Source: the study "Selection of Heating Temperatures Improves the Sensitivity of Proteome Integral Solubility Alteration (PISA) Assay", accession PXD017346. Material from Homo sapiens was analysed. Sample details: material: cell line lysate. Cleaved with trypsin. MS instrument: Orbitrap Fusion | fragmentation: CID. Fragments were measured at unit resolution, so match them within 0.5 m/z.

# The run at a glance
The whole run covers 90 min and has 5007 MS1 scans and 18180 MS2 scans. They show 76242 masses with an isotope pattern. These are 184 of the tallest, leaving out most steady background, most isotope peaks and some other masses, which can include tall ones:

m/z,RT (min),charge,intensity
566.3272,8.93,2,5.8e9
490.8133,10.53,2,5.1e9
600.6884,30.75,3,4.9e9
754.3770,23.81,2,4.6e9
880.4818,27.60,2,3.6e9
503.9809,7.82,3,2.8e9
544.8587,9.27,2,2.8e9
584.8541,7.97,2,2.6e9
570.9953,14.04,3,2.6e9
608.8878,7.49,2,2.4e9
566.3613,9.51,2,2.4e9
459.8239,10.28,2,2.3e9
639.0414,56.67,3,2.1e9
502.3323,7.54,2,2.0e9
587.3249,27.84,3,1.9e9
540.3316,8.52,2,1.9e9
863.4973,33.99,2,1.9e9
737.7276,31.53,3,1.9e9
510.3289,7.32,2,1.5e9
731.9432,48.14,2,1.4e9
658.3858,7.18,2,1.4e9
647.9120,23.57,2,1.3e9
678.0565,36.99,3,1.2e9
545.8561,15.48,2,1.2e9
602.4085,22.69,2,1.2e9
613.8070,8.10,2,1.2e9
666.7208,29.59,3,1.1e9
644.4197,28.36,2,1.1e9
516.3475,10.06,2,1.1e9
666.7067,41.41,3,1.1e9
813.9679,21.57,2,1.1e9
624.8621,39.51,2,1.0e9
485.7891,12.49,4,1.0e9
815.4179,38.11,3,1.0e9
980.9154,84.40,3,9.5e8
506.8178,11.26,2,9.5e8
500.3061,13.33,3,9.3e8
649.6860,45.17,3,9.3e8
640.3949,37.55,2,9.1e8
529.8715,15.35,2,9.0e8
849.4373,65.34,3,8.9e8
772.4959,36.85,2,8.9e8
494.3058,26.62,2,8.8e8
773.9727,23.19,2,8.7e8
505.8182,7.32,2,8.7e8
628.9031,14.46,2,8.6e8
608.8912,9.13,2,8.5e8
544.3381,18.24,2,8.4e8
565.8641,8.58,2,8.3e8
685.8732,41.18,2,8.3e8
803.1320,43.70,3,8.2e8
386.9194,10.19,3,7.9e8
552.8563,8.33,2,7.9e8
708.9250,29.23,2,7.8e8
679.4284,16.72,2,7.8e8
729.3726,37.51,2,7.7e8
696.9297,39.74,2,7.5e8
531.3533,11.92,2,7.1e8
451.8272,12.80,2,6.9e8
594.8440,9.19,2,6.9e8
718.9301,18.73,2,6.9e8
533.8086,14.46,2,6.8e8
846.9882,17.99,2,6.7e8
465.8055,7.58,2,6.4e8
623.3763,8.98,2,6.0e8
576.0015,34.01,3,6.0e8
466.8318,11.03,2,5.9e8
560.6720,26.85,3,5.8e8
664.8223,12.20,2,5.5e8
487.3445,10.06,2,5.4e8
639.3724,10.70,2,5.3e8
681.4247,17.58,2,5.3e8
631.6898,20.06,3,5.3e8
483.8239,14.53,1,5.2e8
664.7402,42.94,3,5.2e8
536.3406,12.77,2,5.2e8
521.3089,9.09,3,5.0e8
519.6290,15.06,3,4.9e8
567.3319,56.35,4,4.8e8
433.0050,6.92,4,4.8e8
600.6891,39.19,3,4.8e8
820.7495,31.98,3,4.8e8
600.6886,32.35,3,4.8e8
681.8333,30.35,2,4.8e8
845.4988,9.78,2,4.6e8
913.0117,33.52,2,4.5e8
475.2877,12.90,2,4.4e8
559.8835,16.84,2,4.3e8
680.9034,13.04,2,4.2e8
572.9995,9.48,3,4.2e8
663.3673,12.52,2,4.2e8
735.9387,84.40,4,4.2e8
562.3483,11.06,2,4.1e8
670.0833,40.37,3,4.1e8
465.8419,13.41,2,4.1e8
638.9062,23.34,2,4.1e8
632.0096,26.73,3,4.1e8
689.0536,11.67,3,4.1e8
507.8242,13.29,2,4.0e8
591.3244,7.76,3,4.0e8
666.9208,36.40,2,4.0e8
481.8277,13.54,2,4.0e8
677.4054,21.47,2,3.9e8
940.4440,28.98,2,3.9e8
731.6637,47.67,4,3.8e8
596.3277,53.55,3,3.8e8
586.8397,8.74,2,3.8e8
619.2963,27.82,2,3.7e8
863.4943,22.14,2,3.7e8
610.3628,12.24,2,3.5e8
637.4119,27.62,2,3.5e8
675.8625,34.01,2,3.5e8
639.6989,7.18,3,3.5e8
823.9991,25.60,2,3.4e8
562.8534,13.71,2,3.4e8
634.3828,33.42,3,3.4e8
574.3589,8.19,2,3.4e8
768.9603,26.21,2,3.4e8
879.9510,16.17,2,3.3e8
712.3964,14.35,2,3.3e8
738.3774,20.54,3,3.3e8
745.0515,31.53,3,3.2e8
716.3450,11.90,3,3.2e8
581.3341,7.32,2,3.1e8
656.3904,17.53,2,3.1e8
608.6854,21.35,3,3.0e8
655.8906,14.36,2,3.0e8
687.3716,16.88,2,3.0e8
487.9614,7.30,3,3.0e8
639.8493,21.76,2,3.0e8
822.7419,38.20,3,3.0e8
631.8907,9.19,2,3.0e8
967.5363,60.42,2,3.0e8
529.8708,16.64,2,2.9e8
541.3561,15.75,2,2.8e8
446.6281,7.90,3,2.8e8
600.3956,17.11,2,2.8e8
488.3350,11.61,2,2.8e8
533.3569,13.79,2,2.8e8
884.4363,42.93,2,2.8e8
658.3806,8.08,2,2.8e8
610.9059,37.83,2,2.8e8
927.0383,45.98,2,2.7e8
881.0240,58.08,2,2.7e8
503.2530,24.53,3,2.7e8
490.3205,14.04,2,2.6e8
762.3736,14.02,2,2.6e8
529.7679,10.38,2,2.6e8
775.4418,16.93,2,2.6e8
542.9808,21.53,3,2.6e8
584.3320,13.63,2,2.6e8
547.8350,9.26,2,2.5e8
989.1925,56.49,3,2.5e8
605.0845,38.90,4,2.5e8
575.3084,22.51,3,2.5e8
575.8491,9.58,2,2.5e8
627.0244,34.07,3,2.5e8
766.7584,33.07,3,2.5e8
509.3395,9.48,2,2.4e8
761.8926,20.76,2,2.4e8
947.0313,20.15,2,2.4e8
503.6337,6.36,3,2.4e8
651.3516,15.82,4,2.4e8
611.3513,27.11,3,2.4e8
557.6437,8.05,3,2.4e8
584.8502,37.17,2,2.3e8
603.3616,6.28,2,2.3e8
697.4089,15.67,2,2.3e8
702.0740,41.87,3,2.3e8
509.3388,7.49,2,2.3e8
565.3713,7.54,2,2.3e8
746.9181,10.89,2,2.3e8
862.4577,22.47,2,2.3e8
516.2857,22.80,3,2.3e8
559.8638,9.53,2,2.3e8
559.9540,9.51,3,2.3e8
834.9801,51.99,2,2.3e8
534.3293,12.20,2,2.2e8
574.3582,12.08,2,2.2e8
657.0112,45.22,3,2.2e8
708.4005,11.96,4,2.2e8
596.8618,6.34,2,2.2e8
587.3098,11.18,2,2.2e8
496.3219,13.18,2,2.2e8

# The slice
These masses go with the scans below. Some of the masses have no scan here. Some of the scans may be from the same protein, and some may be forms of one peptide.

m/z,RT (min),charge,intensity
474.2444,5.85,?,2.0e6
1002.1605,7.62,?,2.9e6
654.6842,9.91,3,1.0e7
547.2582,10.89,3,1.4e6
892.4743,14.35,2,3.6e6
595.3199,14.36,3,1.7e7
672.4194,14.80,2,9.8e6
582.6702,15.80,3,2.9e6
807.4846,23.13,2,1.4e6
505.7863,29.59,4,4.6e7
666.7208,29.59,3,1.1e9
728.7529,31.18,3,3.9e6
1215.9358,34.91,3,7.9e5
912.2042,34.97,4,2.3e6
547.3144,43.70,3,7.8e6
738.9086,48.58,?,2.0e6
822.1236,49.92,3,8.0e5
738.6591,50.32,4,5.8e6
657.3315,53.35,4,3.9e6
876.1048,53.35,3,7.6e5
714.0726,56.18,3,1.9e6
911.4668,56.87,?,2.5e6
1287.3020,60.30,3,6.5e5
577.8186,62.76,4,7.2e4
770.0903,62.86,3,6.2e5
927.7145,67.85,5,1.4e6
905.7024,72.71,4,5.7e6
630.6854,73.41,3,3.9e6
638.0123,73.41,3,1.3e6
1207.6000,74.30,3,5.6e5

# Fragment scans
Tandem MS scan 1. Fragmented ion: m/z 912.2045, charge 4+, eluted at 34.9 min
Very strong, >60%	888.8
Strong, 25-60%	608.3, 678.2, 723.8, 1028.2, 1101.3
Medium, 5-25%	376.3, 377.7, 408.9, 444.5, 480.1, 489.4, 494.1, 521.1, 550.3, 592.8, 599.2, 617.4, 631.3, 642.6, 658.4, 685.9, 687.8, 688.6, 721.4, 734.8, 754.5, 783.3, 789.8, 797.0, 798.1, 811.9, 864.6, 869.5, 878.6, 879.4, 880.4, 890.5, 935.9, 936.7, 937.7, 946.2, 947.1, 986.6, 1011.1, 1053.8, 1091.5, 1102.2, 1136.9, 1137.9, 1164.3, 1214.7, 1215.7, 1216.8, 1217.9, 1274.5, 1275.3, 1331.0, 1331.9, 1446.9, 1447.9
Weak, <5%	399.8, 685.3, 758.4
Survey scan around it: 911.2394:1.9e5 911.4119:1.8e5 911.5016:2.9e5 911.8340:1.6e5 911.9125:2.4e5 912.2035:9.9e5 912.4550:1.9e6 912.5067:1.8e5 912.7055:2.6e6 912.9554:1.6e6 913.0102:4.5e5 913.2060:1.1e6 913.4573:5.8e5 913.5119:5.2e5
Sequence: [TMT6plex]-YQHTGAVLDC[Carbamidomethyl]AFYDPTHAWSGGLDHQLK[TMT6plex]
Chance of being right: 99%
Other possibilities: n/a
From: Mitotic checkpoint protein BUB3 (BUB3, O43684)
What each peak is:
376.3  y1 +K[TMT6plex]
489.4  y2 +L
617.4  y3 +Q
754.5  y4 +H
377.7  y4^2+
888.8  y14^2+
946.2  y15^2+ +D
631.3  y15^3+
1101.3  y17^2+ +FY
734.8  y17^3+
1136.9  y18^2+ +A
758.4  y18^3+
1216.8  y19^2+ +C[Carbamidomethyl]
1274.5  y20^2+ +D
1331.0  y21^2+ +L
658.4  b3 +[TMT6plex]-YQH
408.9  b5^2+ +TG
444.5  b6^2+ +A
986.6  b7 +V
494.1  b7^2+
550.3  b8^2+ +L
1214.7  b9 +D
687.8  b10^2+ +C[Carbamidomethyl]
723.8  b11^2+ +A
797.0  b12^2+ +F
878.6  b13^2+ +Y
935.9  b14^2+ +D
1446.9  b24^2+
592.8  y14^3+ or y9^2+
1215.7  b9 isotope

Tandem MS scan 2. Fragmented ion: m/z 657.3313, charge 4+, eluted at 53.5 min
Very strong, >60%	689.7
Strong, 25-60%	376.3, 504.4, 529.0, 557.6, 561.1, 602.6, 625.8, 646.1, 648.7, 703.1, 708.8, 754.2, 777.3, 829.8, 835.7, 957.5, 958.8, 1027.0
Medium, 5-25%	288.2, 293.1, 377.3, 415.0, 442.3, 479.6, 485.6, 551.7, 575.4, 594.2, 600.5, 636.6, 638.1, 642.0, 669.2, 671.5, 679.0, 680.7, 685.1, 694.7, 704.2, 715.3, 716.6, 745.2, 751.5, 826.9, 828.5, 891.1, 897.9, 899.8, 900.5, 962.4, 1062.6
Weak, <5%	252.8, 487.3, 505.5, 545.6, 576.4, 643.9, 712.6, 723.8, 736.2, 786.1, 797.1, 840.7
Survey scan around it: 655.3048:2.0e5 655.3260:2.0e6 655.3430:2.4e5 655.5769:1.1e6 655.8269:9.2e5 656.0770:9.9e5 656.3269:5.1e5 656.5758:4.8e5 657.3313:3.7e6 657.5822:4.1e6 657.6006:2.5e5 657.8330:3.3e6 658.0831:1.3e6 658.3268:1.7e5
Sequence: [TMT6plex]-IVSWLEYESSFSNEEAQK[TMT6plex] and a sodium ion in place of a proton (+21.982 Da), position not fixed by the fragments
Chance of being right: 90%
Other possibilities: n/a
From: Peptidyl-prolyl cis-trans isomerase FKBP4 (FKBP4, Q02790)
What each peak is:
376.3  y1 +K[TMT6plex]
504.4  y2 +Q
252.8  y2^2+
575.4  y3 +A
288.2  y3^2+
602.6  y8^2+
646.1  y9^2+ +S
689.7  y10^2+ +S
754.2  y11^2+ +E
835.7  y12^2+ +Y
899.8  y13^2+ +E
442.3  b2 +[TMT6plex]-IV
715.3  b4 +SW
828.5  b5 +L
957.5  b6 +E
669.2  b9^2+ +YES
712.6  b10^2+ +S
786.1  b11^2+ +F
829.8  b12^2+ +S
962.4  b14^2+ +NE[Cation:Na]
487.3  y2-NH3
377.3  y1 isotope
505.5  y2 isotope
576.4  y3 isotope

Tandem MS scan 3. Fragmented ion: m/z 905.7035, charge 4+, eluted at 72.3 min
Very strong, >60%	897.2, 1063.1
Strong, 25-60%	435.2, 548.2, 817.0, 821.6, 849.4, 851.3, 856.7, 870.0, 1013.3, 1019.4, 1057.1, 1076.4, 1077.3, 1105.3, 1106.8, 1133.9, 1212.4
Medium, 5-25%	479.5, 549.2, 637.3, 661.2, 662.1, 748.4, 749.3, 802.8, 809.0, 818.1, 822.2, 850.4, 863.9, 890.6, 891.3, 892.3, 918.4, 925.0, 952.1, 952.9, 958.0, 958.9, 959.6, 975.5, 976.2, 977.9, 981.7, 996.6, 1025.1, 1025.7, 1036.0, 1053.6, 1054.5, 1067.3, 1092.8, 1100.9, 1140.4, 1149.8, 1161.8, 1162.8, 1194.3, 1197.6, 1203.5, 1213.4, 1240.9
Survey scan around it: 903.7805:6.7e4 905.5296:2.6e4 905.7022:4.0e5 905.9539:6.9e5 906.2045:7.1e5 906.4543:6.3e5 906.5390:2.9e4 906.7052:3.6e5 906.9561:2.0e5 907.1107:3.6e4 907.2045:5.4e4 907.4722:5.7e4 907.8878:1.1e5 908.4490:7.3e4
Sequence: [TMT6plex]-LADQC[Carbamidomethyl]TGLQGFLVFHSFGGGTGSGFTSLLMER
Chance of being right: 99%
Other possibilities: n/a
From: Tubulin alpha-1C chain (TUBA1C, Q9BQE3) (or a close relative)
What each peak is:
435.2  y3 +MER
548.2  y4 +L
661.2  y5 +L
748.4  y6 +S
849.4  y7 +T
996.6  y8 +F
1053.6  y9 +G
1140.4  y10 +S
1197.6  y11 +G
809.0  y16^2+
918.4  b6
975.5  b7 +G
958.9  b15^2+
1076.4  b17^2+ +SF
1161.8  b20^2+ +GGG
1240.9  b22^2+ +TG
549.2  y4 isotope
749.3  y6 isotope

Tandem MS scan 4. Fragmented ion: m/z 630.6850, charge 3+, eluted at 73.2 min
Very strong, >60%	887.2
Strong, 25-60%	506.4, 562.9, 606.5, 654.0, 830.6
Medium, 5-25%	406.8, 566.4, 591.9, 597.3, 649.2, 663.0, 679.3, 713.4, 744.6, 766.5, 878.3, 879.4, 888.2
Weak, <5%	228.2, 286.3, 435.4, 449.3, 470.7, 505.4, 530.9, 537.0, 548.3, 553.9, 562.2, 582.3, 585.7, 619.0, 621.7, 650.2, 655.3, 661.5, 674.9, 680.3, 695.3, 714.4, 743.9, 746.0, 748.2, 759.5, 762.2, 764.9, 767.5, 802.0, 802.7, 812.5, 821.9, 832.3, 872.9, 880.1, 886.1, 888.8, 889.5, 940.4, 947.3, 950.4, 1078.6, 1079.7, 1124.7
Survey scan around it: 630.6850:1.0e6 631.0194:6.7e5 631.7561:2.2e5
Sequence: [TMT6plex]-ADPSIVQALSLYDGLV
Chance of being right: 90%
Other possibilities: n/a
From: Neuronal calcium sensor 1 (NCS1, P62166)
What each peak is:
566.4  y5
679.3  y6 +L
766.5  y7 +S
1078.6  y10 +QAL
713.4  b5
812.5  b6 +V
506.4  b8^2+ +QA
1124.7  b9 +L
562.9  b9^2+
606.5  b10^2+ +S
663.0  b11^2+ +L
744.6  b12^2+ +Y
830.6  b14^2+ +DG
887.2  b15^2+ +L
548.3  y5-H2O
661.5  y6-H2O
553.9  b9-H2O^2+
597.3  b10-H2O^2+
654.0  b11-H2O^2+
680.3  y6 isotope
714.4  b5 isotope
767.5  y7 isotope
1079.7  y10 isotope

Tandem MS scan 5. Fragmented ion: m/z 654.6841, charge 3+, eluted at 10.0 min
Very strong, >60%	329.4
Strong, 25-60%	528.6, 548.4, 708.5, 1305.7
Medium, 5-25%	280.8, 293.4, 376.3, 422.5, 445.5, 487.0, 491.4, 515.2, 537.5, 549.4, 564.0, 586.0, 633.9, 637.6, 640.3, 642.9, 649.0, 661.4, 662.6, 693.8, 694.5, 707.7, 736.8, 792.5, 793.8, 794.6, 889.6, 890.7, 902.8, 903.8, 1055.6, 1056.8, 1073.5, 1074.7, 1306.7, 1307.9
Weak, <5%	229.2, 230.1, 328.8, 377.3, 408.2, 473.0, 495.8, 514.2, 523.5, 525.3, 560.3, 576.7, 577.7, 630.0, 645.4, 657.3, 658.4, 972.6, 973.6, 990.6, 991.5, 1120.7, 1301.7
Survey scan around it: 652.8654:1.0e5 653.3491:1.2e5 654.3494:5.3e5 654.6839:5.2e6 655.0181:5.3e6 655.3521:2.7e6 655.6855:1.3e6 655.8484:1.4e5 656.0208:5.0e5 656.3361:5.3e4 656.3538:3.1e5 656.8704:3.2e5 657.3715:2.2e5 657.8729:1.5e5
Sequence: [TMT6plex]-RVGN[Deamidated]GEETPMIGDK[TMT6plex]
Chance of being right: 98%
Other possibilities: n/a
From: Peptidyl-prolyl cis-trans isomerase FKBP5 (FKBP5, Q13451)
What each peak is:
376.3  y1 +K[TMT6plex]
491.4  y2 +D
548.4  y3 +G
661.4  y4 +I
792.5  y5 +M
889.6  y6 +P
445.5  y6^2+
990.6  y7 +T
495.8  y7^2+
560.3  y8^2+ +E
1305.7  y10 +GE
657.3  b4
329.4  b4^2+
422.5  b6^2+ +GE
972.6  b7 +E
1073.5  b8 +T
537.5  b8^2+
586.0  b9^2+ +P
1301.7  b10 +M
736.8  b12^2+ +IG
793.8  b13^2+ +D
525.3  b3-NH3
640.3  b4-NH3
1055.6  b8-H2O
528.6  b8-H2O^2+
487.0  b7^2+ or y7-H2O^2+
649.0  precursor-H2O^3+
377.3  y1 isotope
549.4  y3 isotope
662.6  y4 isotope
890.7  y6 isotope
991.5  y7 isotope
1306.7  y10 isotope

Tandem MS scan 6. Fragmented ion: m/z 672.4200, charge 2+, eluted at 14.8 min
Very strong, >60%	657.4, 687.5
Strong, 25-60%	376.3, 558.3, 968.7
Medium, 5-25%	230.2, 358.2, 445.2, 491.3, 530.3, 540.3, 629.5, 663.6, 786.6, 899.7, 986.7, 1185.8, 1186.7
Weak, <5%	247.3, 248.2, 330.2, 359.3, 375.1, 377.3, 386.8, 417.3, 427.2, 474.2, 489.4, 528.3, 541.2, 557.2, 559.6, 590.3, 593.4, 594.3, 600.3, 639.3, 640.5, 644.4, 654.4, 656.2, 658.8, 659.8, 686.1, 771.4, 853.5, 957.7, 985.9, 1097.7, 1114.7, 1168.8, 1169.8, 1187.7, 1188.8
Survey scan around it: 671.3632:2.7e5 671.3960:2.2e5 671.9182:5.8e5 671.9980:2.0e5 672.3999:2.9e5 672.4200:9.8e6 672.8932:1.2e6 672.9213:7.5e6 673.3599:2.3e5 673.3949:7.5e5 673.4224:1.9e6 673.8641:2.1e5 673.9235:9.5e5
Sequence: [TMT6plex]-QSLVPVDK[TMT6plex]
Chance of being right: 99%
Other possibilities: n/a
From: FAST kinase domain-containing protein 2, mitochondrial (FASTKD2, Q9NYY8)
What each peak is:
376.3  y1 +K[TMT6plex]
491.3  y2 +D
687.5  y4 +PV
786.6  y5 +V
899.7  y6 +L
986.7  y7 +S
358.2  b1 +[TMT6plex]-Q
445.2  b2 +S
558.3  b3 +L
657.4  b4 +V
853.5  b6 +PV
968.7  b7 +D
540.3  b3-H2O
330.2  a1
530.3  a3
663.6  precursor-H2O^2+
377.3  y1 isotope
541.2  b3-H2O isotope

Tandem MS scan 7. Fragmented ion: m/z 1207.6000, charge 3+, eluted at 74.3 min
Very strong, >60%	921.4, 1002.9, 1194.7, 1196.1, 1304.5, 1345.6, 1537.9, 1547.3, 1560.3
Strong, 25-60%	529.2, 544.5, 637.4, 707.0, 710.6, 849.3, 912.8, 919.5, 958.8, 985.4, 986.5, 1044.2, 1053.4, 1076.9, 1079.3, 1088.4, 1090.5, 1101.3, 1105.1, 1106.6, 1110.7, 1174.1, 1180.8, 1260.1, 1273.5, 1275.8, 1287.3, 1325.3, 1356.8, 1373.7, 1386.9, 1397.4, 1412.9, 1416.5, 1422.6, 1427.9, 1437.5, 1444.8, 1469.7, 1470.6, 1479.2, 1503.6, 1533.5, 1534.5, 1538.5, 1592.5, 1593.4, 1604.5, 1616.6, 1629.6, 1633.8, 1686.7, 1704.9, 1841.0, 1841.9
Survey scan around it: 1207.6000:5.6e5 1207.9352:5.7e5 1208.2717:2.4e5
Sequence: [TMT6plex]-LADQC[Carbamidomethyl]TGLQGFLVFHSFGGGTGSGFTSLLMER as its M+1 isotope
Chance of being right: 80%
Other possibilities: n/a
From: Tubulin alpha-1C chain (TUBA1C, Q9BQE3) (or a close relative), if the peptide is right
What each peak is:
849.3  y7
1053.4  y9 +GF
1412.9  y14
1469.7  y15 +G
1616.6  y16 +F
1841.0  y18 +HS
921.4  y18^2+
1044.2  y20^2+ +VF
1174.1  y22^2+ +FL
529.2  b3 +[TMT6plex]-LAD
1088.4  b8
1273.5  b10 +QG
958.8  b15^2+
1002.9  b16^2+ +S
1470.6  y15 isotope
1841.9  y18 isotope

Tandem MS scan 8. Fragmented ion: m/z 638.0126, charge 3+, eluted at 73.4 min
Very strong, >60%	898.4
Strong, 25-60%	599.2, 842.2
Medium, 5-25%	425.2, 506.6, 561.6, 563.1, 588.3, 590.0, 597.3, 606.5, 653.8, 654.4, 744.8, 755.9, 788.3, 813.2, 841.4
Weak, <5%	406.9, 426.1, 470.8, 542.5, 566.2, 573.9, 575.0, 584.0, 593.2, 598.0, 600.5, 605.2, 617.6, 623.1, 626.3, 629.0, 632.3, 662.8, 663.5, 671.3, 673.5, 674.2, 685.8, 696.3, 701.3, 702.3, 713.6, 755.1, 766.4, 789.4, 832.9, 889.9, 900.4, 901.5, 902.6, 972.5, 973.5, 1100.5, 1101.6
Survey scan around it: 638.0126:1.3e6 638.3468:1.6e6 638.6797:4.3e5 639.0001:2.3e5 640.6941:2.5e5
Sequence: [TMT6plex]-ADPSIVQALSLYDGLV with a sodium ion in place of a proton (+21.982 Da); the site is not settled
Chance of being right: 40%
Other possibilities: n/a
From: Neuronal calcium sensor 1 (NCS1, P62166), if the peptide is right
What each peak is:
425.2  y4
588.3  y5 +Y
701.3  y6 +L
788.3  y7 +S
713.6  b5
506.6  b8^2+ +VQA
563.1  b9^2+ +L
606.5  b10^2+ +S
662.8  b11^2+ +L
744.8  b12^2+ +Y
813.2  b13^2+ +D[Cation:Na]
841.4  b14^2+ +G
898.4  b15^2+ +L
597.3  b10-H2O^2+
426.1  y4 isotope
789.4  y7 isotope

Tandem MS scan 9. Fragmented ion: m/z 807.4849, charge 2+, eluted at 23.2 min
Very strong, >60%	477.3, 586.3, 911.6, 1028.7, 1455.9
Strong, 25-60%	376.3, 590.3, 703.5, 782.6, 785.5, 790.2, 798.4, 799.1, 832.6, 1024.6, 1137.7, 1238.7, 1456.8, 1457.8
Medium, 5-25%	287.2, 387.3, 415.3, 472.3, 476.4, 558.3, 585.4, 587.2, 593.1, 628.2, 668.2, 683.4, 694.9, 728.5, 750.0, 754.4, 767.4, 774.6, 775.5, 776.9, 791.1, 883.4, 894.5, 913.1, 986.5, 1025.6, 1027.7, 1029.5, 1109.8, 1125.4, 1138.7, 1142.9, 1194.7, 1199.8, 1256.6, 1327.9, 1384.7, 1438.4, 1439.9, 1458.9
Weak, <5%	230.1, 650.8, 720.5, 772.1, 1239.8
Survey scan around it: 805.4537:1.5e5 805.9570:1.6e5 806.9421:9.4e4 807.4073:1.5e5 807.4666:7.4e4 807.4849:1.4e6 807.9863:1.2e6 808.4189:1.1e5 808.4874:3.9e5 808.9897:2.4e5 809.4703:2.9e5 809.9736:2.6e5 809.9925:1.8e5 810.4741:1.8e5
Sequence: [TMT6plex]-GQGNPVELITK[TMT6plex]
Chance of being right: 99%
Other possibilities: n/a
From: Fanconi anemia group A protein (FANCA, O15360)
What each peak is:
376.3  y1 +K[TMT6plex]
477.3  y2 +T
590.3  y3 +I
703.5  y4 +L
832.6  y5 +E
1028.7  y7 +PV
1142.9  y8 +N
1199.8  y9 +G
1327.9  y10 +Q
287.2  b1 +[TMT6plex]-G
415.3  b2 +Q
472.3  b3 +G
586.3  b4 +N
683.4  b5 +P
782.6  b6 +V
911.6  b7 +E
1024.6  b8 +L
1137.7  b9 +I
1238.7  b10 +T
894.5  b7-NH3
387.3  a2
558.3  a4
754.4  a6
1109.8  a9
798.4  precursor-H2O^2+
587.2  b4 isotope
1025.6  b8 isotope
1029.5  y7 isotope
1138.7  b9 isotope
1239.8  b10 isotope

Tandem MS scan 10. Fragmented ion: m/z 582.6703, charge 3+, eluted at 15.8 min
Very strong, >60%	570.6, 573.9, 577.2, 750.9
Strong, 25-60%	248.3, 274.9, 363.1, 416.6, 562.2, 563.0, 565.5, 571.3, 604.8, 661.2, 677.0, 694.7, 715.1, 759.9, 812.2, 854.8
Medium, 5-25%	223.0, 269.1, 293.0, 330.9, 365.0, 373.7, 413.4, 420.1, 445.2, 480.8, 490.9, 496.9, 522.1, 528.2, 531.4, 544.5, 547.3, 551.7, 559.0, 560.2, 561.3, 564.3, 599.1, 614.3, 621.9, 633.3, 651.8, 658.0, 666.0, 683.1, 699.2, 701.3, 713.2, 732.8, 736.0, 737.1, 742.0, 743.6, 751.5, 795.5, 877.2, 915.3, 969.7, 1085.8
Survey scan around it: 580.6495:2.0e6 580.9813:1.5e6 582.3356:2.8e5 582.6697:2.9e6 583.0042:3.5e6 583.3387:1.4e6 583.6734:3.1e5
Sequence: unidentified

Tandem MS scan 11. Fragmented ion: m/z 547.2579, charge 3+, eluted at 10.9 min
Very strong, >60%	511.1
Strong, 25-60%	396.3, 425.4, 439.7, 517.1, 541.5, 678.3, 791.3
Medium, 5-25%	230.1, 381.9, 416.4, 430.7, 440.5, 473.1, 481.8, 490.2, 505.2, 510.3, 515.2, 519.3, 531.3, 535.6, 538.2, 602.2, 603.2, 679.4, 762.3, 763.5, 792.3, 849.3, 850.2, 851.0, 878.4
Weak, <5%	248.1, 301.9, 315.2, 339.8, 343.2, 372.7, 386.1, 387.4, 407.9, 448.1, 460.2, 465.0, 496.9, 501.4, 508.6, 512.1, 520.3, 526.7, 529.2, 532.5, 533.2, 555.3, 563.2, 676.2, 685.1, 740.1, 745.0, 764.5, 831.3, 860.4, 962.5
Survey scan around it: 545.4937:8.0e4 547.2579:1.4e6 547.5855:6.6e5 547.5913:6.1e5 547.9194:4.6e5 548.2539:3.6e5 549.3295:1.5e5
Sequence: [TMT6plex]-DSVFLSC[Carbamidomethyl]SED[Dehydrated]NR
Chance of being right: 40%
Other possibilities: [TMT6plex]-DSVFLSC[Carbamidomethyl]SE[Dehydrated]DNR (confidence 35%); [TMT6plex]-DSVFLSC[Carbamidomethyl]S[Dehydrated]EDNR (confidence 15%)
Positional isomers that this scan does not fully resolve.
From: Methylosome protein WDR77 (WDR77, Q9BQA1)
What each peak is (top candidate):
386.1  y3 +D[Dehydrated]NR
515.2  y4 +E
602.2  y5 +S
762.3  y6 +C[Carbamidomethyl]
381.9  y6^2+
849.3  y7 +S
425.4  y7^2+
481.8  y8^2+ +L
555.3  y9^2+ +F
531.3  b3 +[TMT6plex]-DSV
678.3  b4 +F
791.3  b5 +L
396.3  b5^2+
878.4  b6 +S
439.7  b6^2+
563.2  b8^2+ +C[Carbamidomethyl]S
831.3  y7-H2O
416.4  y7-H2O^2+
860.4  b6-H2O
430.7  b6-H2O^2+
541.5  precursor-H2O^3+
532.5  b3 isotope
679.4  b4 isotope
792.3  b5 isotope

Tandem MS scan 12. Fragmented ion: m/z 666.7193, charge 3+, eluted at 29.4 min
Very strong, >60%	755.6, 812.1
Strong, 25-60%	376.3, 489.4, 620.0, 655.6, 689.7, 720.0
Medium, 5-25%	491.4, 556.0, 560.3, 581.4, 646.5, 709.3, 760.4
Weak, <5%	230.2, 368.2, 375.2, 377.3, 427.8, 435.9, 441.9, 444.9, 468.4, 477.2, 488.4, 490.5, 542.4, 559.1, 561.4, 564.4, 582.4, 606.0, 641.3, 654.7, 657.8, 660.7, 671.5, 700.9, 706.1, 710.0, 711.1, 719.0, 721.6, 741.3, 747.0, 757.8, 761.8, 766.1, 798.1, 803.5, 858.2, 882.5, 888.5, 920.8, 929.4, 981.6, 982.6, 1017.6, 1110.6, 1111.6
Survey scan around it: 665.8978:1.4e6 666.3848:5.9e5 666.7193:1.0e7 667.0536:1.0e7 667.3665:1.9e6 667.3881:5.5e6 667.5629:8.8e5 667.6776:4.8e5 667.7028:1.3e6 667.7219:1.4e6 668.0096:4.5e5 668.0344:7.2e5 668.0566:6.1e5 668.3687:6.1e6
Sequence: [TMT6plex]-THLPGFVEQAEALK[TMT6plex]
Chance of being right: 99%
Other possibilities: n/a
From: Peroxiredoxin-5, mitochondrial (PRDX5, P30044)
What each peak is:
376.3  y1 +K[TMT6plex]
489.4  y2 +L
560.3  y3 +A
760.4  y5 +AE
888.5  y6 +Q
1017.6  y7 +E
709.3  y11^2+
581.4  b3 +[TMT6plex]-THL
882.5  b6 +PGF
441.9  b6^2+
981.6  b7 +V
491.4  b7^2+
1110.6  b8 +E
556.0  b8^2+
620.0  b9^2+ +Q
655.6  b10^2+ +A
720.0  b11^2+ +E
755.6  b12^2+ +A
812.1  b13^2+ +L
671.5  y4-H2O
646.5  b10-H2O^2+
377.3  y1 isotope
490.5  y2 isotope
561.4  y3 isotope
582.4  b3 isotope
982.6  b7 isotope
1111.6  b8 isotope

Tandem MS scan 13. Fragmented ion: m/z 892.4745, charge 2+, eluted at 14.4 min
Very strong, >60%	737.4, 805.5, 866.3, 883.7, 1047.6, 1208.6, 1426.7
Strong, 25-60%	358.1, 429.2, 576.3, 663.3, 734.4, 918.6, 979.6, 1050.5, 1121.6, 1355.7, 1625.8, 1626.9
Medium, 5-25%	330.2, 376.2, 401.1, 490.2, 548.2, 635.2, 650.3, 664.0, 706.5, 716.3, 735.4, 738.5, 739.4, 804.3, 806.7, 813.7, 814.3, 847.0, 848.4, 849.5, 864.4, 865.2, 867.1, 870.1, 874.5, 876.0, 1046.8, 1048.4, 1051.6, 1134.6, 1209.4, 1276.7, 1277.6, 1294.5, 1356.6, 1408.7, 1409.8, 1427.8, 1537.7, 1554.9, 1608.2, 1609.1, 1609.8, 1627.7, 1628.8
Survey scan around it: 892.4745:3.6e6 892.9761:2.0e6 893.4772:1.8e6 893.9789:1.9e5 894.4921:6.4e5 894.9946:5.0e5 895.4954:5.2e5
Sequence: [TMT6plex]-QAFSAAIESC[Carbamidomethyl]NK[TMT6plex]
Chance of being right: 99%
Other possibilities: n/a
From: Peptidyl-prolyl cis-trans isomerase FKBP4 (FKBP4, Q02790)
What each peak is:
376.2  y1 +K[TMT6plex]
650.3  y3 +C[Carbamidomethyl]N
737.4  y4 +S
866.3  y5 +E
979.6  y6 +I
1050.5  y7 +A
1121.6  y8 +A
1208.6  y9 +S
1355.7  y10 +F
1426.7  y11 +A
358.1  b1 +[TMT6plex]-Q
429.2  b2 +A
576.3  b3 +F
663.3  b4 +S
734.4  b5 +A
805.5  b6 +A
918.6  b7 +I
1047.6  b8 +E
1134.6  b9 +S
848.4  y5-H2O
716.3  b5-H2O
1276.7  b10-H2O
330.2  a1
706.5  a5
490.2  y2 or y6^2+
1408.7  b11 or y11-H2O
883.7  precursor-H2O^2+
735.4  b5 isotope
738.5  y4 isotope
1051.6  y7 isotope
1356.6  y10 isotope
1427.8  y11 isotope

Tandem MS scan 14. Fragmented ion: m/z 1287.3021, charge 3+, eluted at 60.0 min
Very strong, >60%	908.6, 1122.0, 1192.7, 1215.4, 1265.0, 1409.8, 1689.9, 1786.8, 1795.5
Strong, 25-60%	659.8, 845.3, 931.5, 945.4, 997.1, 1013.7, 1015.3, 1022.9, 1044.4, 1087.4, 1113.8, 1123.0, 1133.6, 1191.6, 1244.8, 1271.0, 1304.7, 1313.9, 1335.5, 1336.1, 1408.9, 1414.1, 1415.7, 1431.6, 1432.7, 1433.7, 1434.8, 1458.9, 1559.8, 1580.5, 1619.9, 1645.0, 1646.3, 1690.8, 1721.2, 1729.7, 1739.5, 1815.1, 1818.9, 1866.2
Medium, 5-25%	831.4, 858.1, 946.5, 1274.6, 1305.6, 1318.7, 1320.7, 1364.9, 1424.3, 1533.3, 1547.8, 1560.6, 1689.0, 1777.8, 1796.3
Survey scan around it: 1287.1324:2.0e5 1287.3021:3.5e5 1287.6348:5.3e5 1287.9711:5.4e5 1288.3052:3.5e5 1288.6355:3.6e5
Sequence: [TMT6plex]-YLC[Carbamidomethyl]GAHSDGQLQEGSPIQAWQLFVNEESTIPR
Chance of being right: 90%
Other possibilities: n/a
From: Polymeric immunoglobulin receptor (PIGR, P01833)
What each peak is:
831.4  y7
945.4  y8 +N
1044.4  y9 +V
1191.6  y10 +F
1304.7  y11 +L
1432.7  y12 +Q
1689.9  y14 +AW
1215.4  y21^2+
1336.1  y23^2+ +QL
1022.9  y27^3+
931.5  b6
1133.6  b8 +SD
1318.7  b10 +GQ
659.8  b10^2+
1431.6  b11 +L
1559.8  b12 +Q
1122.0  b19^2+
1408.9  b23^2+
1415.7  y12-NH3
845.3  b13^2+ or y14^2+
946.5  y8 isotope
1305.6  y11 isotope
1433.7  y12 isotope
1560.6  b12 isotope
1690.8  y14 isotope

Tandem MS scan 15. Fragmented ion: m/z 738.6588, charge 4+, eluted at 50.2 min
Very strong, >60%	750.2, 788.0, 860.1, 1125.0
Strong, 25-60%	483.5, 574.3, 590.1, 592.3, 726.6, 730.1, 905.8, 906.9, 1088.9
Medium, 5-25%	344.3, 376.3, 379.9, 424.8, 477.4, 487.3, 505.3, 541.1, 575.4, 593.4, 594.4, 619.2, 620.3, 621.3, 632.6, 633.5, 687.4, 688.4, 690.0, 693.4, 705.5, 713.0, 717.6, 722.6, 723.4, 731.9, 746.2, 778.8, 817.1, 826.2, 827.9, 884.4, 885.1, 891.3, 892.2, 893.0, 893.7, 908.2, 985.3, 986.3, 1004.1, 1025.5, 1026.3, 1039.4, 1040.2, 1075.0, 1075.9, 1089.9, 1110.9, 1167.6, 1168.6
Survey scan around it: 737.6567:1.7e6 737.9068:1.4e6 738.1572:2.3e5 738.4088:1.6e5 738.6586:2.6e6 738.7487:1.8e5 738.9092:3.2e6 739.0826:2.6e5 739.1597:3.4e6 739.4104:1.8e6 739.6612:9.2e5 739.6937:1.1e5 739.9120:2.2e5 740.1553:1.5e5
Sequence: [TMT6plex]-GGMIVDPLRSGFPRALIDPSSGLPNR
Chance of being right: 15%
Other possibilities: [TMT6plex]-EQLAVELSK[TMT6plex]AEGVIDGYADEK[TMT6plex] (confidence 10%)
More than one peptide fits the precursor and some of the fragments.
From: Proteasome inhibitor PI31 subunit (PSMF1, Q92530), if the peptide is right
What each peak is (top candidate):
717.6  y20^3+
687.4  b5
344.3  b2 or b5^2+
730.1  y7 or b12^2+
688.4  b5 isotope

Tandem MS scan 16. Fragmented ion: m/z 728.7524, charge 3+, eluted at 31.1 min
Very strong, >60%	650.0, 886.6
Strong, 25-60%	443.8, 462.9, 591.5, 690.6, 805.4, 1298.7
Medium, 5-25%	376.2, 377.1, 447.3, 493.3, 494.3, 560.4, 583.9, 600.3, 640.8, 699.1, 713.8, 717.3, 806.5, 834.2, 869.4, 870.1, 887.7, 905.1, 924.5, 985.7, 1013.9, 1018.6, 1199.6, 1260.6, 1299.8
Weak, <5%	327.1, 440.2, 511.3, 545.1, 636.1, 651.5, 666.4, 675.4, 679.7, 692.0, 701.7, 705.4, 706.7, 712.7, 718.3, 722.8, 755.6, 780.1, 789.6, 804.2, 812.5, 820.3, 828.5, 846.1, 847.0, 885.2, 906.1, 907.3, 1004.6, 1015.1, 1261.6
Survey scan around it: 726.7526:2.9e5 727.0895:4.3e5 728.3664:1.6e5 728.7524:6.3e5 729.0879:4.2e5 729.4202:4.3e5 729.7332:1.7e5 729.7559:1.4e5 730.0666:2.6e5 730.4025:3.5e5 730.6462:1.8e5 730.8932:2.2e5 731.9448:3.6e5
Sequence: [TMT6plex]-GINYQPPTVVPGGDLAK[TMT6plex]
Chance of being right: 99%
Other possibilities: n/a
From: Tubulin alpha-1C chain (TUBA1C, Q9BQE3) (or a close relative)
What each peak is:
376.2  y1 +K[TMT6plex]
447.3  y2 +A
560.4  y3 +L
675.4  y4 +D
789.6  y6 +GG
886.6  y7 +P
443.8  y7^2+
985.7  y8 +V
493.3  y8^2+
690.6  y12^2+
805.4  b5
1199.6  b9
600.3  b9^2+
1298.7  b10 +V
650.0  b10^2+
755.6  b13^2+ +PGG
869.4  b15^2+ +DL
905.1  b16^2+ +A
591.5  b9-H2O^2+
640.8  b10-H2O^2+
806.5  b5 isotope
887.7  y7 isotope
1299.8  b10 isotope

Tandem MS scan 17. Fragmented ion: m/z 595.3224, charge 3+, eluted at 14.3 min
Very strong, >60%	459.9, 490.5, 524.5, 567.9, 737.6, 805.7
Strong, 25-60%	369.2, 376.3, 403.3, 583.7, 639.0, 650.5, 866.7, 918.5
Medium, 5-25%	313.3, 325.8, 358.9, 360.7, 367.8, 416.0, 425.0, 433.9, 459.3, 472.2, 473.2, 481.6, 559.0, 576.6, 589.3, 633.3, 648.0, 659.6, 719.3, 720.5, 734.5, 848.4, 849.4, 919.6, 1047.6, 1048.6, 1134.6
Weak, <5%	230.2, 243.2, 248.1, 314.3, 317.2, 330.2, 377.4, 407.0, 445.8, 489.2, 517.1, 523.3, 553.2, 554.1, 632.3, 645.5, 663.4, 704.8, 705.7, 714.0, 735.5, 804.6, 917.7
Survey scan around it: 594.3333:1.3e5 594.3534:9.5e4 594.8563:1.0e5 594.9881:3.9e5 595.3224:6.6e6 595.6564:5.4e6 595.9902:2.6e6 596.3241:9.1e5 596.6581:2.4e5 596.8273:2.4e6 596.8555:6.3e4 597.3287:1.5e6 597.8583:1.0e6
Same neutral mass as scan 13, in a different charge state and at about the same time. The peaks in common include that scan's b6, b7, b8, b9, y1, y3, y4 and y5.
Sequence: [TMT6plex]-QAFSAAIESC[Carbamidomethyl]NK[TMT6plex]
Chance of being right: 90%
Other possibilities: n/a
From: Peptidyl-prolyl cis-trans isomerase FKBP4 (FKBP4, Q02790)
What each peak is:
376.3  y1 +K[TMT6plex]
490.5  y2 +N
650.5  y3 +C[Carbamidomethyl]
325.8  y3^2+
737.6  y4 +S
369.2  y4^2+
866.7  y5 +E
433.9  y5^2+
714.0  y11^2+
576.6  b3 +[TMT6plex]-QAF
663.4  b4 +S
734.5  b5 +A
367.8  b5^2+
805.7  b6 +A
403.3  b6^2+
918.5  b7 +I
459.9  b7^2+
1047.6  b8 +E
524.5  b8^2+
1134.6  b9 +S
567.9  b9^2+
648.0  b10^2+ +C[Carbamidomethyl]
720.5  y4-NH3
481.6  y6-H2O^2+
645.5  b4-H2O
559.0  b9-H2O^2+
639.0  b10-H2O^2+
377.4  y1 isotope
735.5  b5 isotope
919.6  b7 isotope
1048.6  b8 isotope

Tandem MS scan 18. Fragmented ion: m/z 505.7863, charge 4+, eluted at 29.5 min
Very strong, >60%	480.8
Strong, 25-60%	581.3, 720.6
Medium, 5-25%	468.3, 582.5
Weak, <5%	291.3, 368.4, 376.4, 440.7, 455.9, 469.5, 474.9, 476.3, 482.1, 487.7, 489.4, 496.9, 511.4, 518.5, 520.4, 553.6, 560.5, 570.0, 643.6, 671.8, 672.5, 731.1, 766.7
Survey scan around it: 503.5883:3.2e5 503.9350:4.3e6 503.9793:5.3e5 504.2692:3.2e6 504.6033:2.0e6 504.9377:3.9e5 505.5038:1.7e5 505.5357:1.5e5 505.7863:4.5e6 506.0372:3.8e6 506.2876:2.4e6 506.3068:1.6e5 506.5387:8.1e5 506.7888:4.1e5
Compared with scan 12, this peptide measures about 21.98 Da heavier. Shared peaks include scan 12's b3, y1, y2 and y3. Moved by the same mass, divided by the ion's charge: that scan's b11^2+ to 731.1, y11^2+ to 720.6.
Sequence: [TMT6plex]-THLPGFVEQAEALK[TMT6plex] and a sodium ion in place of a proton (+21.982 Da), position not fixed by the fragments
Chance of being right: 90%
Other possibilities: n/a
From: Peroxiredoxin-5, mitochondrial (PRDX5, P30044)
What each peak is:
376.4  y1 +K[TMT6plex]
489.4  y2 +L
560.5  y3 +A
520.4  y7^2+
570.0  y8^2+ +V
643.6  y9^2+ +F
720.6  y11^2+ +PG
468.3  b2 +[TMT6plex]-TH
581.3  b3 +L
291.3  b3^2+
731.1  b11^2+
469.5  b2 isotope
582.5  b3 isotope

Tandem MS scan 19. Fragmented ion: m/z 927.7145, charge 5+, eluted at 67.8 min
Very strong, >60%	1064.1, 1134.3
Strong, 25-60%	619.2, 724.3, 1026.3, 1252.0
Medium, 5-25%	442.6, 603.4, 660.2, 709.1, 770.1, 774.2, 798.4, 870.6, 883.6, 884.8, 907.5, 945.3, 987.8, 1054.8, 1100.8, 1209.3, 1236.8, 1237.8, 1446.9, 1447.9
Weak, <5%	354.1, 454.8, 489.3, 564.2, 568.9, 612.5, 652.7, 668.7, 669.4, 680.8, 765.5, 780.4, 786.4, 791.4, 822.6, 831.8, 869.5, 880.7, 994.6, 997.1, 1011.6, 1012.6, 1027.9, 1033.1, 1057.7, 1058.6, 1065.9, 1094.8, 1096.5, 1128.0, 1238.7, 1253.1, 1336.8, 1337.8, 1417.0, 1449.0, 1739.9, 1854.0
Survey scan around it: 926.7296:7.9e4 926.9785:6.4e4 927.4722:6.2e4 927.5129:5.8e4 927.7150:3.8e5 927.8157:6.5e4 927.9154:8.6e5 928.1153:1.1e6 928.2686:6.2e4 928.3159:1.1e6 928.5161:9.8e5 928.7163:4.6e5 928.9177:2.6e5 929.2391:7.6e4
Sequence: [TMT6plex]-NAQHVEVESIPLPDMPHAPSNILIQDIPLPGAQPPSILK[TMT6plex]
Chance of being right: 99%
Other possibilities: n/a
From: WW domain-binding protein 11 (WBP11, Q9Y2W2)
What each peak is:
489.3  y2 +LK[TMT6plex]
786.4  y5 +PSI
883.6  y6 +P
442.6  y6^2+
1011.6  y7 +Q
1236.8  y10 +PGA
619.2  y10^2+
1446.9  y12 +PL
724.3  y12^2+
1100.8  y29^3+
454.8  b6^2+
568.9  b8^2+ +VE
612.5  b9^2+ +S
1336.8  b10 +I
774.2  b12^2+ +PL
822.6  b13^2+ +P
907.5  b23^3+
1417.0  b24^2+ +I
1026.3  b26^3+ +QD
660.2  b10-H2O^2+
945.3  b24^3+ or b15^2+
884.8  y6 isotope
1012.6  y7 isotope
1237.8  y10 isotope
1337.8  b10 isotope
1447.9  y12 isotope

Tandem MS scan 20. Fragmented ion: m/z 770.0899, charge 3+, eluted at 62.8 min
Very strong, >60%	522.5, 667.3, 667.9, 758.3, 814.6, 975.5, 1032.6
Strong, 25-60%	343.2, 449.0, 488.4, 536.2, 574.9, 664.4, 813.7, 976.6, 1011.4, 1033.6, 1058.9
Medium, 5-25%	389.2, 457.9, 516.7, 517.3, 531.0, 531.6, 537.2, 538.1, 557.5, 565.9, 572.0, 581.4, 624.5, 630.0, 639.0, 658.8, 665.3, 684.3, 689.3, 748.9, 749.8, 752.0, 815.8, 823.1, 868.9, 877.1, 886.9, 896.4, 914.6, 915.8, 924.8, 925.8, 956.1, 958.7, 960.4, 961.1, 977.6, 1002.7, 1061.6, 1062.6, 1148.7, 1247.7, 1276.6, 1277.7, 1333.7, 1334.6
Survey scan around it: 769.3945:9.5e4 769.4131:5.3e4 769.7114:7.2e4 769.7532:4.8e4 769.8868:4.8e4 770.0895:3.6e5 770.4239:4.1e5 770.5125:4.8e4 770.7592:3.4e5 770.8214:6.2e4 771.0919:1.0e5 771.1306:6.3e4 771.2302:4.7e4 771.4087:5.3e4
Sequence: [TMT6plex]-LPPFETFSQGPTLQFTLR
Chance of being right: 99%
Other possibilities: n/a
From: Polycomb protein SUZ12 (SUZ12, Q15022)
What each peak is:
389.2  y3 +TLR
536.2  y4 +F
664.4  y5 +Q
975.5  y8 +PTL
488.4  y8^2+
1032.6  y9 +G
516.7  y9^2+
1247.7  y11 +SQ
624.5  y11^2+
343.2  b1 +[TMT6plex]-L
684.3  b4 +PPF
914.6  b6 +ET
1061.6  b7 +F
1148.7  b8 +S
574.9  b8^2+
1276.6  b9 +Q
639.0  b9^2+
1333.7  b10 +G
667.3  b10^2+
823.1  b13^2+ +PTL
572.0  y10-H2O^2+
896.4  b6-H2O
630.0  b9-H2O^2+
886.9  b14^2+ or y15^2+
537.2  y4 isotope
665.3  y5 isotope
976.6  y8 isotope
1033.6  y9 isotope
1062.6  b7 isotope
1277.7  b9 isotope

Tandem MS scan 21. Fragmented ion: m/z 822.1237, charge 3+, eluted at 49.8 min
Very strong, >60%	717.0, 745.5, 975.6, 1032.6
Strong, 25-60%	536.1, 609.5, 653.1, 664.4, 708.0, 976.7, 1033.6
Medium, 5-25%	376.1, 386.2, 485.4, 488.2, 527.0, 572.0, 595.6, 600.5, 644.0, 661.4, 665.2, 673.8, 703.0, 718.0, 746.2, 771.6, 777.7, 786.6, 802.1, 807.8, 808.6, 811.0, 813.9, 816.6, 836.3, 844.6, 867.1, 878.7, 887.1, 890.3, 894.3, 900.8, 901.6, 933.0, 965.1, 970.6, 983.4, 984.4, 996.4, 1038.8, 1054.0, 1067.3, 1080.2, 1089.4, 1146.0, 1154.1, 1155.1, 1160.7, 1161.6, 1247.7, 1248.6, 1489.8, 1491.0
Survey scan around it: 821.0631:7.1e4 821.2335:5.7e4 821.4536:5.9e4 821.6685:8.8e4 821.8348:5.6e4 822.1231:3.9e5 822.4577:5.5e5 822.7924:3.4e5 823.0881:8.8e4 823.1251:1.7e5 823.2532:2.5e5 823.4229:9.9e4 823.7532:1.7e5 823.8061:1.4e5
Against scan 20, this peptide measures about 156.10 Da heavier. The peaks in common include scan 20's y5, y8, y9 and y11. Shifted by that mass, divided by the ion's charge: that scan's b8^2+ to 653.1 (b9^2+ here), b9^2+ to 717.0 (b10^2+ here), b10 to 1489.8 (b11 here), b10^2+ to 745.5 (b11^2+ here).
Sequence: [TMT6plex]-RLPPFETFSQGPTLQFTLR
Chance of being right: 99%
Other possibilities: n/a
From: Polycomb protein SUZ12 (SUZ12, Q15022)
What each peak is:
664.4  y5
975.6  y8 +PTL
1032.6  y9 +G
1160.7  y10 +Q
1247.7  y11 +S
983.4  y17^2+
386.2  b1 +[TMT6plex]-R
485.4  b6^2+
536.1  b7^2+ +T
609.5  b8^2+ +F
653.1  b9^2+ +S
717.0  b10^2+ +Q
1489.8  b11 +G
745.5  b11^2+
844.6  b13^2+ +PT
965.1  b15^2+ +LQ
1038.8  b16^2+ +F
1089.4  b17^2+ +T
572.0  y10-H2O^2+
644.0  b9-H2O^2+
708.0  b10-H2O^2+
1080.2  b17-H2O^2+
665.2  y5 isotope
976.7  y8 isotope
1033.6  y9 isotope
1161.6  y10 isotope
1491.0  b11 isotope

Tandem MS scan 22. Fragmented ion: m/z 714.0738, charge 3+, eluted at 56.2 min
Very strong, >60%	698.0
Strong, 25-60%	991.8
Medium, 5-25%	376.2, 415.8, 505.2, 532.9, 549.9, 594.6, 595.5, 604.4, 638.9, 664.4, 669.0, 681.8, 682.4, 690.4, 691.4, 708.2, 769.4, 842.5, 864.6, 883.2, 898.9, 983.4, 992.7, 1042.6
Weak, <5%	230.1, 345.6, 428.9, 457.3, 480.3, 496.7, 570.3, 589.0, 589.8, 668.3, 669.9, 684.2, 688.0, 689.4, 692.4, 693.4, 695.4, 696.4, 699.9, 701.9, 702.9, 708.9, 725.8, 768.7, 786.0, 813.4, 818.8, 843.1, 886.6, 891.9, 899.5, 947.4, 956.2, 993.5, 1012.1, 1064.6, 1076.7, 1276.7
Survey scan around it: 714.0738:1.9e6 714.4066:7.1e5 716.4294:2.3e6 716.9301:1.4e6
Sequence: [TMT6plex]-NILNENDIVFIVEK[TMT6plex] plus a sodium ion in place of a proton (+21.982 Da), site not determined
Chance of being right: 40%
Other possibilities: n/a
From: Protein zwilch homolog (ZWILCH, Q9H900), if the peptide is right
What each peak is:
376.2  y1 +K[TMT6plex]
505.2  y2 +E
604.4  y3 +V
864.6  y5 +FI
1076.7  y7 +IV
664.4  y9^2+ +ND[Cation:Na]
786.0  y11^2+ +NE
842.5  y12^2+ +L
457.3  b2 +[TMT6plex]-NI
570.3  b3 +L
813.4  b5 +NE
1064.6  b7 +ND[Cation:Na]
532.9  b7^2+
1276.7  b9 +IV
638.9  b9^2+
883.2  b13^2+

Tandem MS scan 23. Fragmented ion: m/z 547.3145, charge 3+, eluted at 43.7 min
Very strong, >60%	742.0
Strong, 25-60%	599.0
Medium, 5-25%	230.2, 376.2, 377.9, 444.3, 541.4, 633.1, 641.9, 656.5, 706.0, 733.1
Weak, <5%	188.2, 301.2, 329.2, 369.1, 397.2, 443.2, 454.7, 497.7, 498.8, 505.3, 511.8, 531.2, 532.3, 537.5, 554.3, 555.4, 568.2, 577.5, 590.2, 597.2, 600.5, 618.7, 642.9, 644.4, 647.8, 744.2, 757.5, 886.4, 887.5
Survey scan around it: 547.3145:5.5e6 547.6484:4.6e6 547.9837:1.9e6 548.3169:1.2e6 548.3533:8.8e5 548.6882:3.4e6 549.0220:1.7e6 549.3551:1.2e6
Sequence: unknown

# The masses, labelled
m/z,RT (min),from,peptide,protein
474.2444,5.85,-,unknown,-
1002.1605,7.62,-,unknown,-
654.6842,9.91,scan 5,[TMT6plex]-RVGN[Deamidated]GEETPMIGDK[TMT6plex],FKBP5
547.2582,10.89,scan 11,[TMT6plex]-DSVFLSC[Carbamidomethyl]SED[Dehydrated]NR (site uncertain),WDR77
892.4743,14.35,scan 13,[TMT6plex]-QAFSAAIESC[Carbamidomethyl]NK[TMT6plex],FKBP4
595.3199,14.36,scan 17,[TMT6plex]-QAFSAAIESC[Carbamidomethyl]NK[TMT6plex],FKBP4
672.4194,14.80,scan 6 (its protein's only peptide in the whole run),[TMT6plex]-QSLVPVDK[TMT6plex],FASTKD2 (rests on one peptide)
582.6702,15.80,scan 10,unknown,-
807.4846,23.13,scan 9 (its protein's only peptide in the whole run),[TMT6plex]-GQGNPVELITK[TMT6plex],FANCA (rests on one peptide)
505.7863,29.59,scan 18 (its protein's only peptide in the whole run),[TMT6plex]-THLPGFVEQAEALK[TMT6plex] with a sodium ion in place of a proton (+21.982 Da) (unlocalised),PRDX5 (rests on one peptide)
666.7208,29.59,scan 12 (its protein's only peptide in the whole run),[TMT6plex]-THLPGFVEQAEALK[TMT6plex],PRDX5 (rests on one peptide)
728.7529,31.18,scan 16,[TMT6plex]-GINYQPPTVVPGGDLAK[TMT6plex],TUBA1C (or a close relative)
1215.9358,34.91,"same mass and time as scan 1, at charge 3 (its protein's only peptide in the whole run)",[TMT6plex]-YQHTGAVLDC[Carbamidomethyl]AFYDPTHAWSGGLDHQLK[TMT6plex],BUB3 (rests on one peptide)
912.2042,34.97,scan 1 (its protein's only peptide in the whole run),[TMT6plex]-YQHTGAVLDC[Carbamidomethyl]AFYDPTHAWSGGLDHQLK[TMT6plex],BUB3 (rests on one peptide)
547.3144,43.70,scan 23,unknown,-
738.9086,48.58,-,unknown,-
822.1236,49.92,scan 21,[TMT6plex]-RLPPFETFSQGPTLQFTLR,SUZ12
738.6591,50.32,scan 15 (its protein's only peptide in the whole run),[TMT6plex]-GGMIVDPLRSGFPRALIDPSSGLPNR (only a guess),"PSMF1, if the peptide is right (rests on one peptide)"
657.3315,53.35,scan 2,"[TMT6plex]-IVSWLEYESSFSNEEAQK[TMT6plex] and a sodium ion in place of a proton (+21.982 Da), position not fixed by the fragments",FKBP4
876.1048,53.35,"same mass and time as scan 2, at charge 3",[TMT6plex]-IVSWLEYESSFSNEEAQK[TMT6plex] with a sodium ion in place of a proton (+21.982 Da) (unlocalised),FKBP4
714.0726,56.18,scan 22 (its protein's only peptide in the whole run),"[TMT6plex]-NILNENDIVFIVEK[TMT6plex] plus a sodium ion in place of a proton (+21.982 Da), site not determined (only a guess)","ZWILCH, if the peptide is right (rests on one peptide)"
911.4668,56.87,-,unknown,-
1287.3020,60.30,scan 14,[TMT6plex]-YLC[Carbamidomethyl]GAHSDGQLQEGSPIQAWQLFVNEESTIPR,PIGR
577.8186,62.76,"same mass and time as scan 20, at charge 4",[TMT6plex]-LPPFETFSQGPTLQFTLR,SUZ12
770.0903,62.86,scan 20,[TMT6plex]-LPPFETFSQGPTLQFTLR,SUZ12
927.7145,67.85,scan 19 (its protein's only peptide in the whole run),[TMT6plex]-NAQHVEVESIPLPDMPHAPSNILIQDIPLPGAQPPSILK[TMT6plex],WBP11 (rests on one peptide)
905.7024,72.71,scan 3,[TMT6plex]-LADQC[Carbamidomethyl]TGLQGFLVFHSFGGGTGSGFTSLLMER,TUBA1C (or a close relative)
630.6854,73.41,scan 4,[TMT6plex]-ADPSIVQALSLYDGLV,NCS1
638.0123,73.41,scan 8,"[TMT6plex]-ADPSIVQALSLYDGLV, carrying a sodium ion in place of a proton (+21.982 Da) at an undetermined site (only a guess)","NCS1, if the peptide is right"
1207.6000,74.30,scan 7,[TMT6plex]-LADQC[Carbamidomethyl]TGLQGFLVFHSFGGGTGSGFTSLLMER as its M+1 isotope (uncertain),"TUBA1C (or a close relative), if the peptide is right"

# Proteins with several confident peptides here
- Scans 2, 13 and 17: 2 peptides of Peptidyl-prolyl cis-trans isomerase FKBP4 (FKBP4, Q02790). These scans cover residues 296-313 and 333-344 of its 459 residues.
- Scans 3 and 16: 2 peptides of Tubulin alpha-1C chain (TUBA1C, Q9BQE3). These scans cover residues 125-156 and 354-370 of its 449 residues. Each could also come from a close relative. Scan 7 may belong here too.
- Scans 20 and 21: 2 peptides of Polycomb protein SUZ12 (SUZ12, Q15022). These scans cover residues 342-360 of its 739 residues.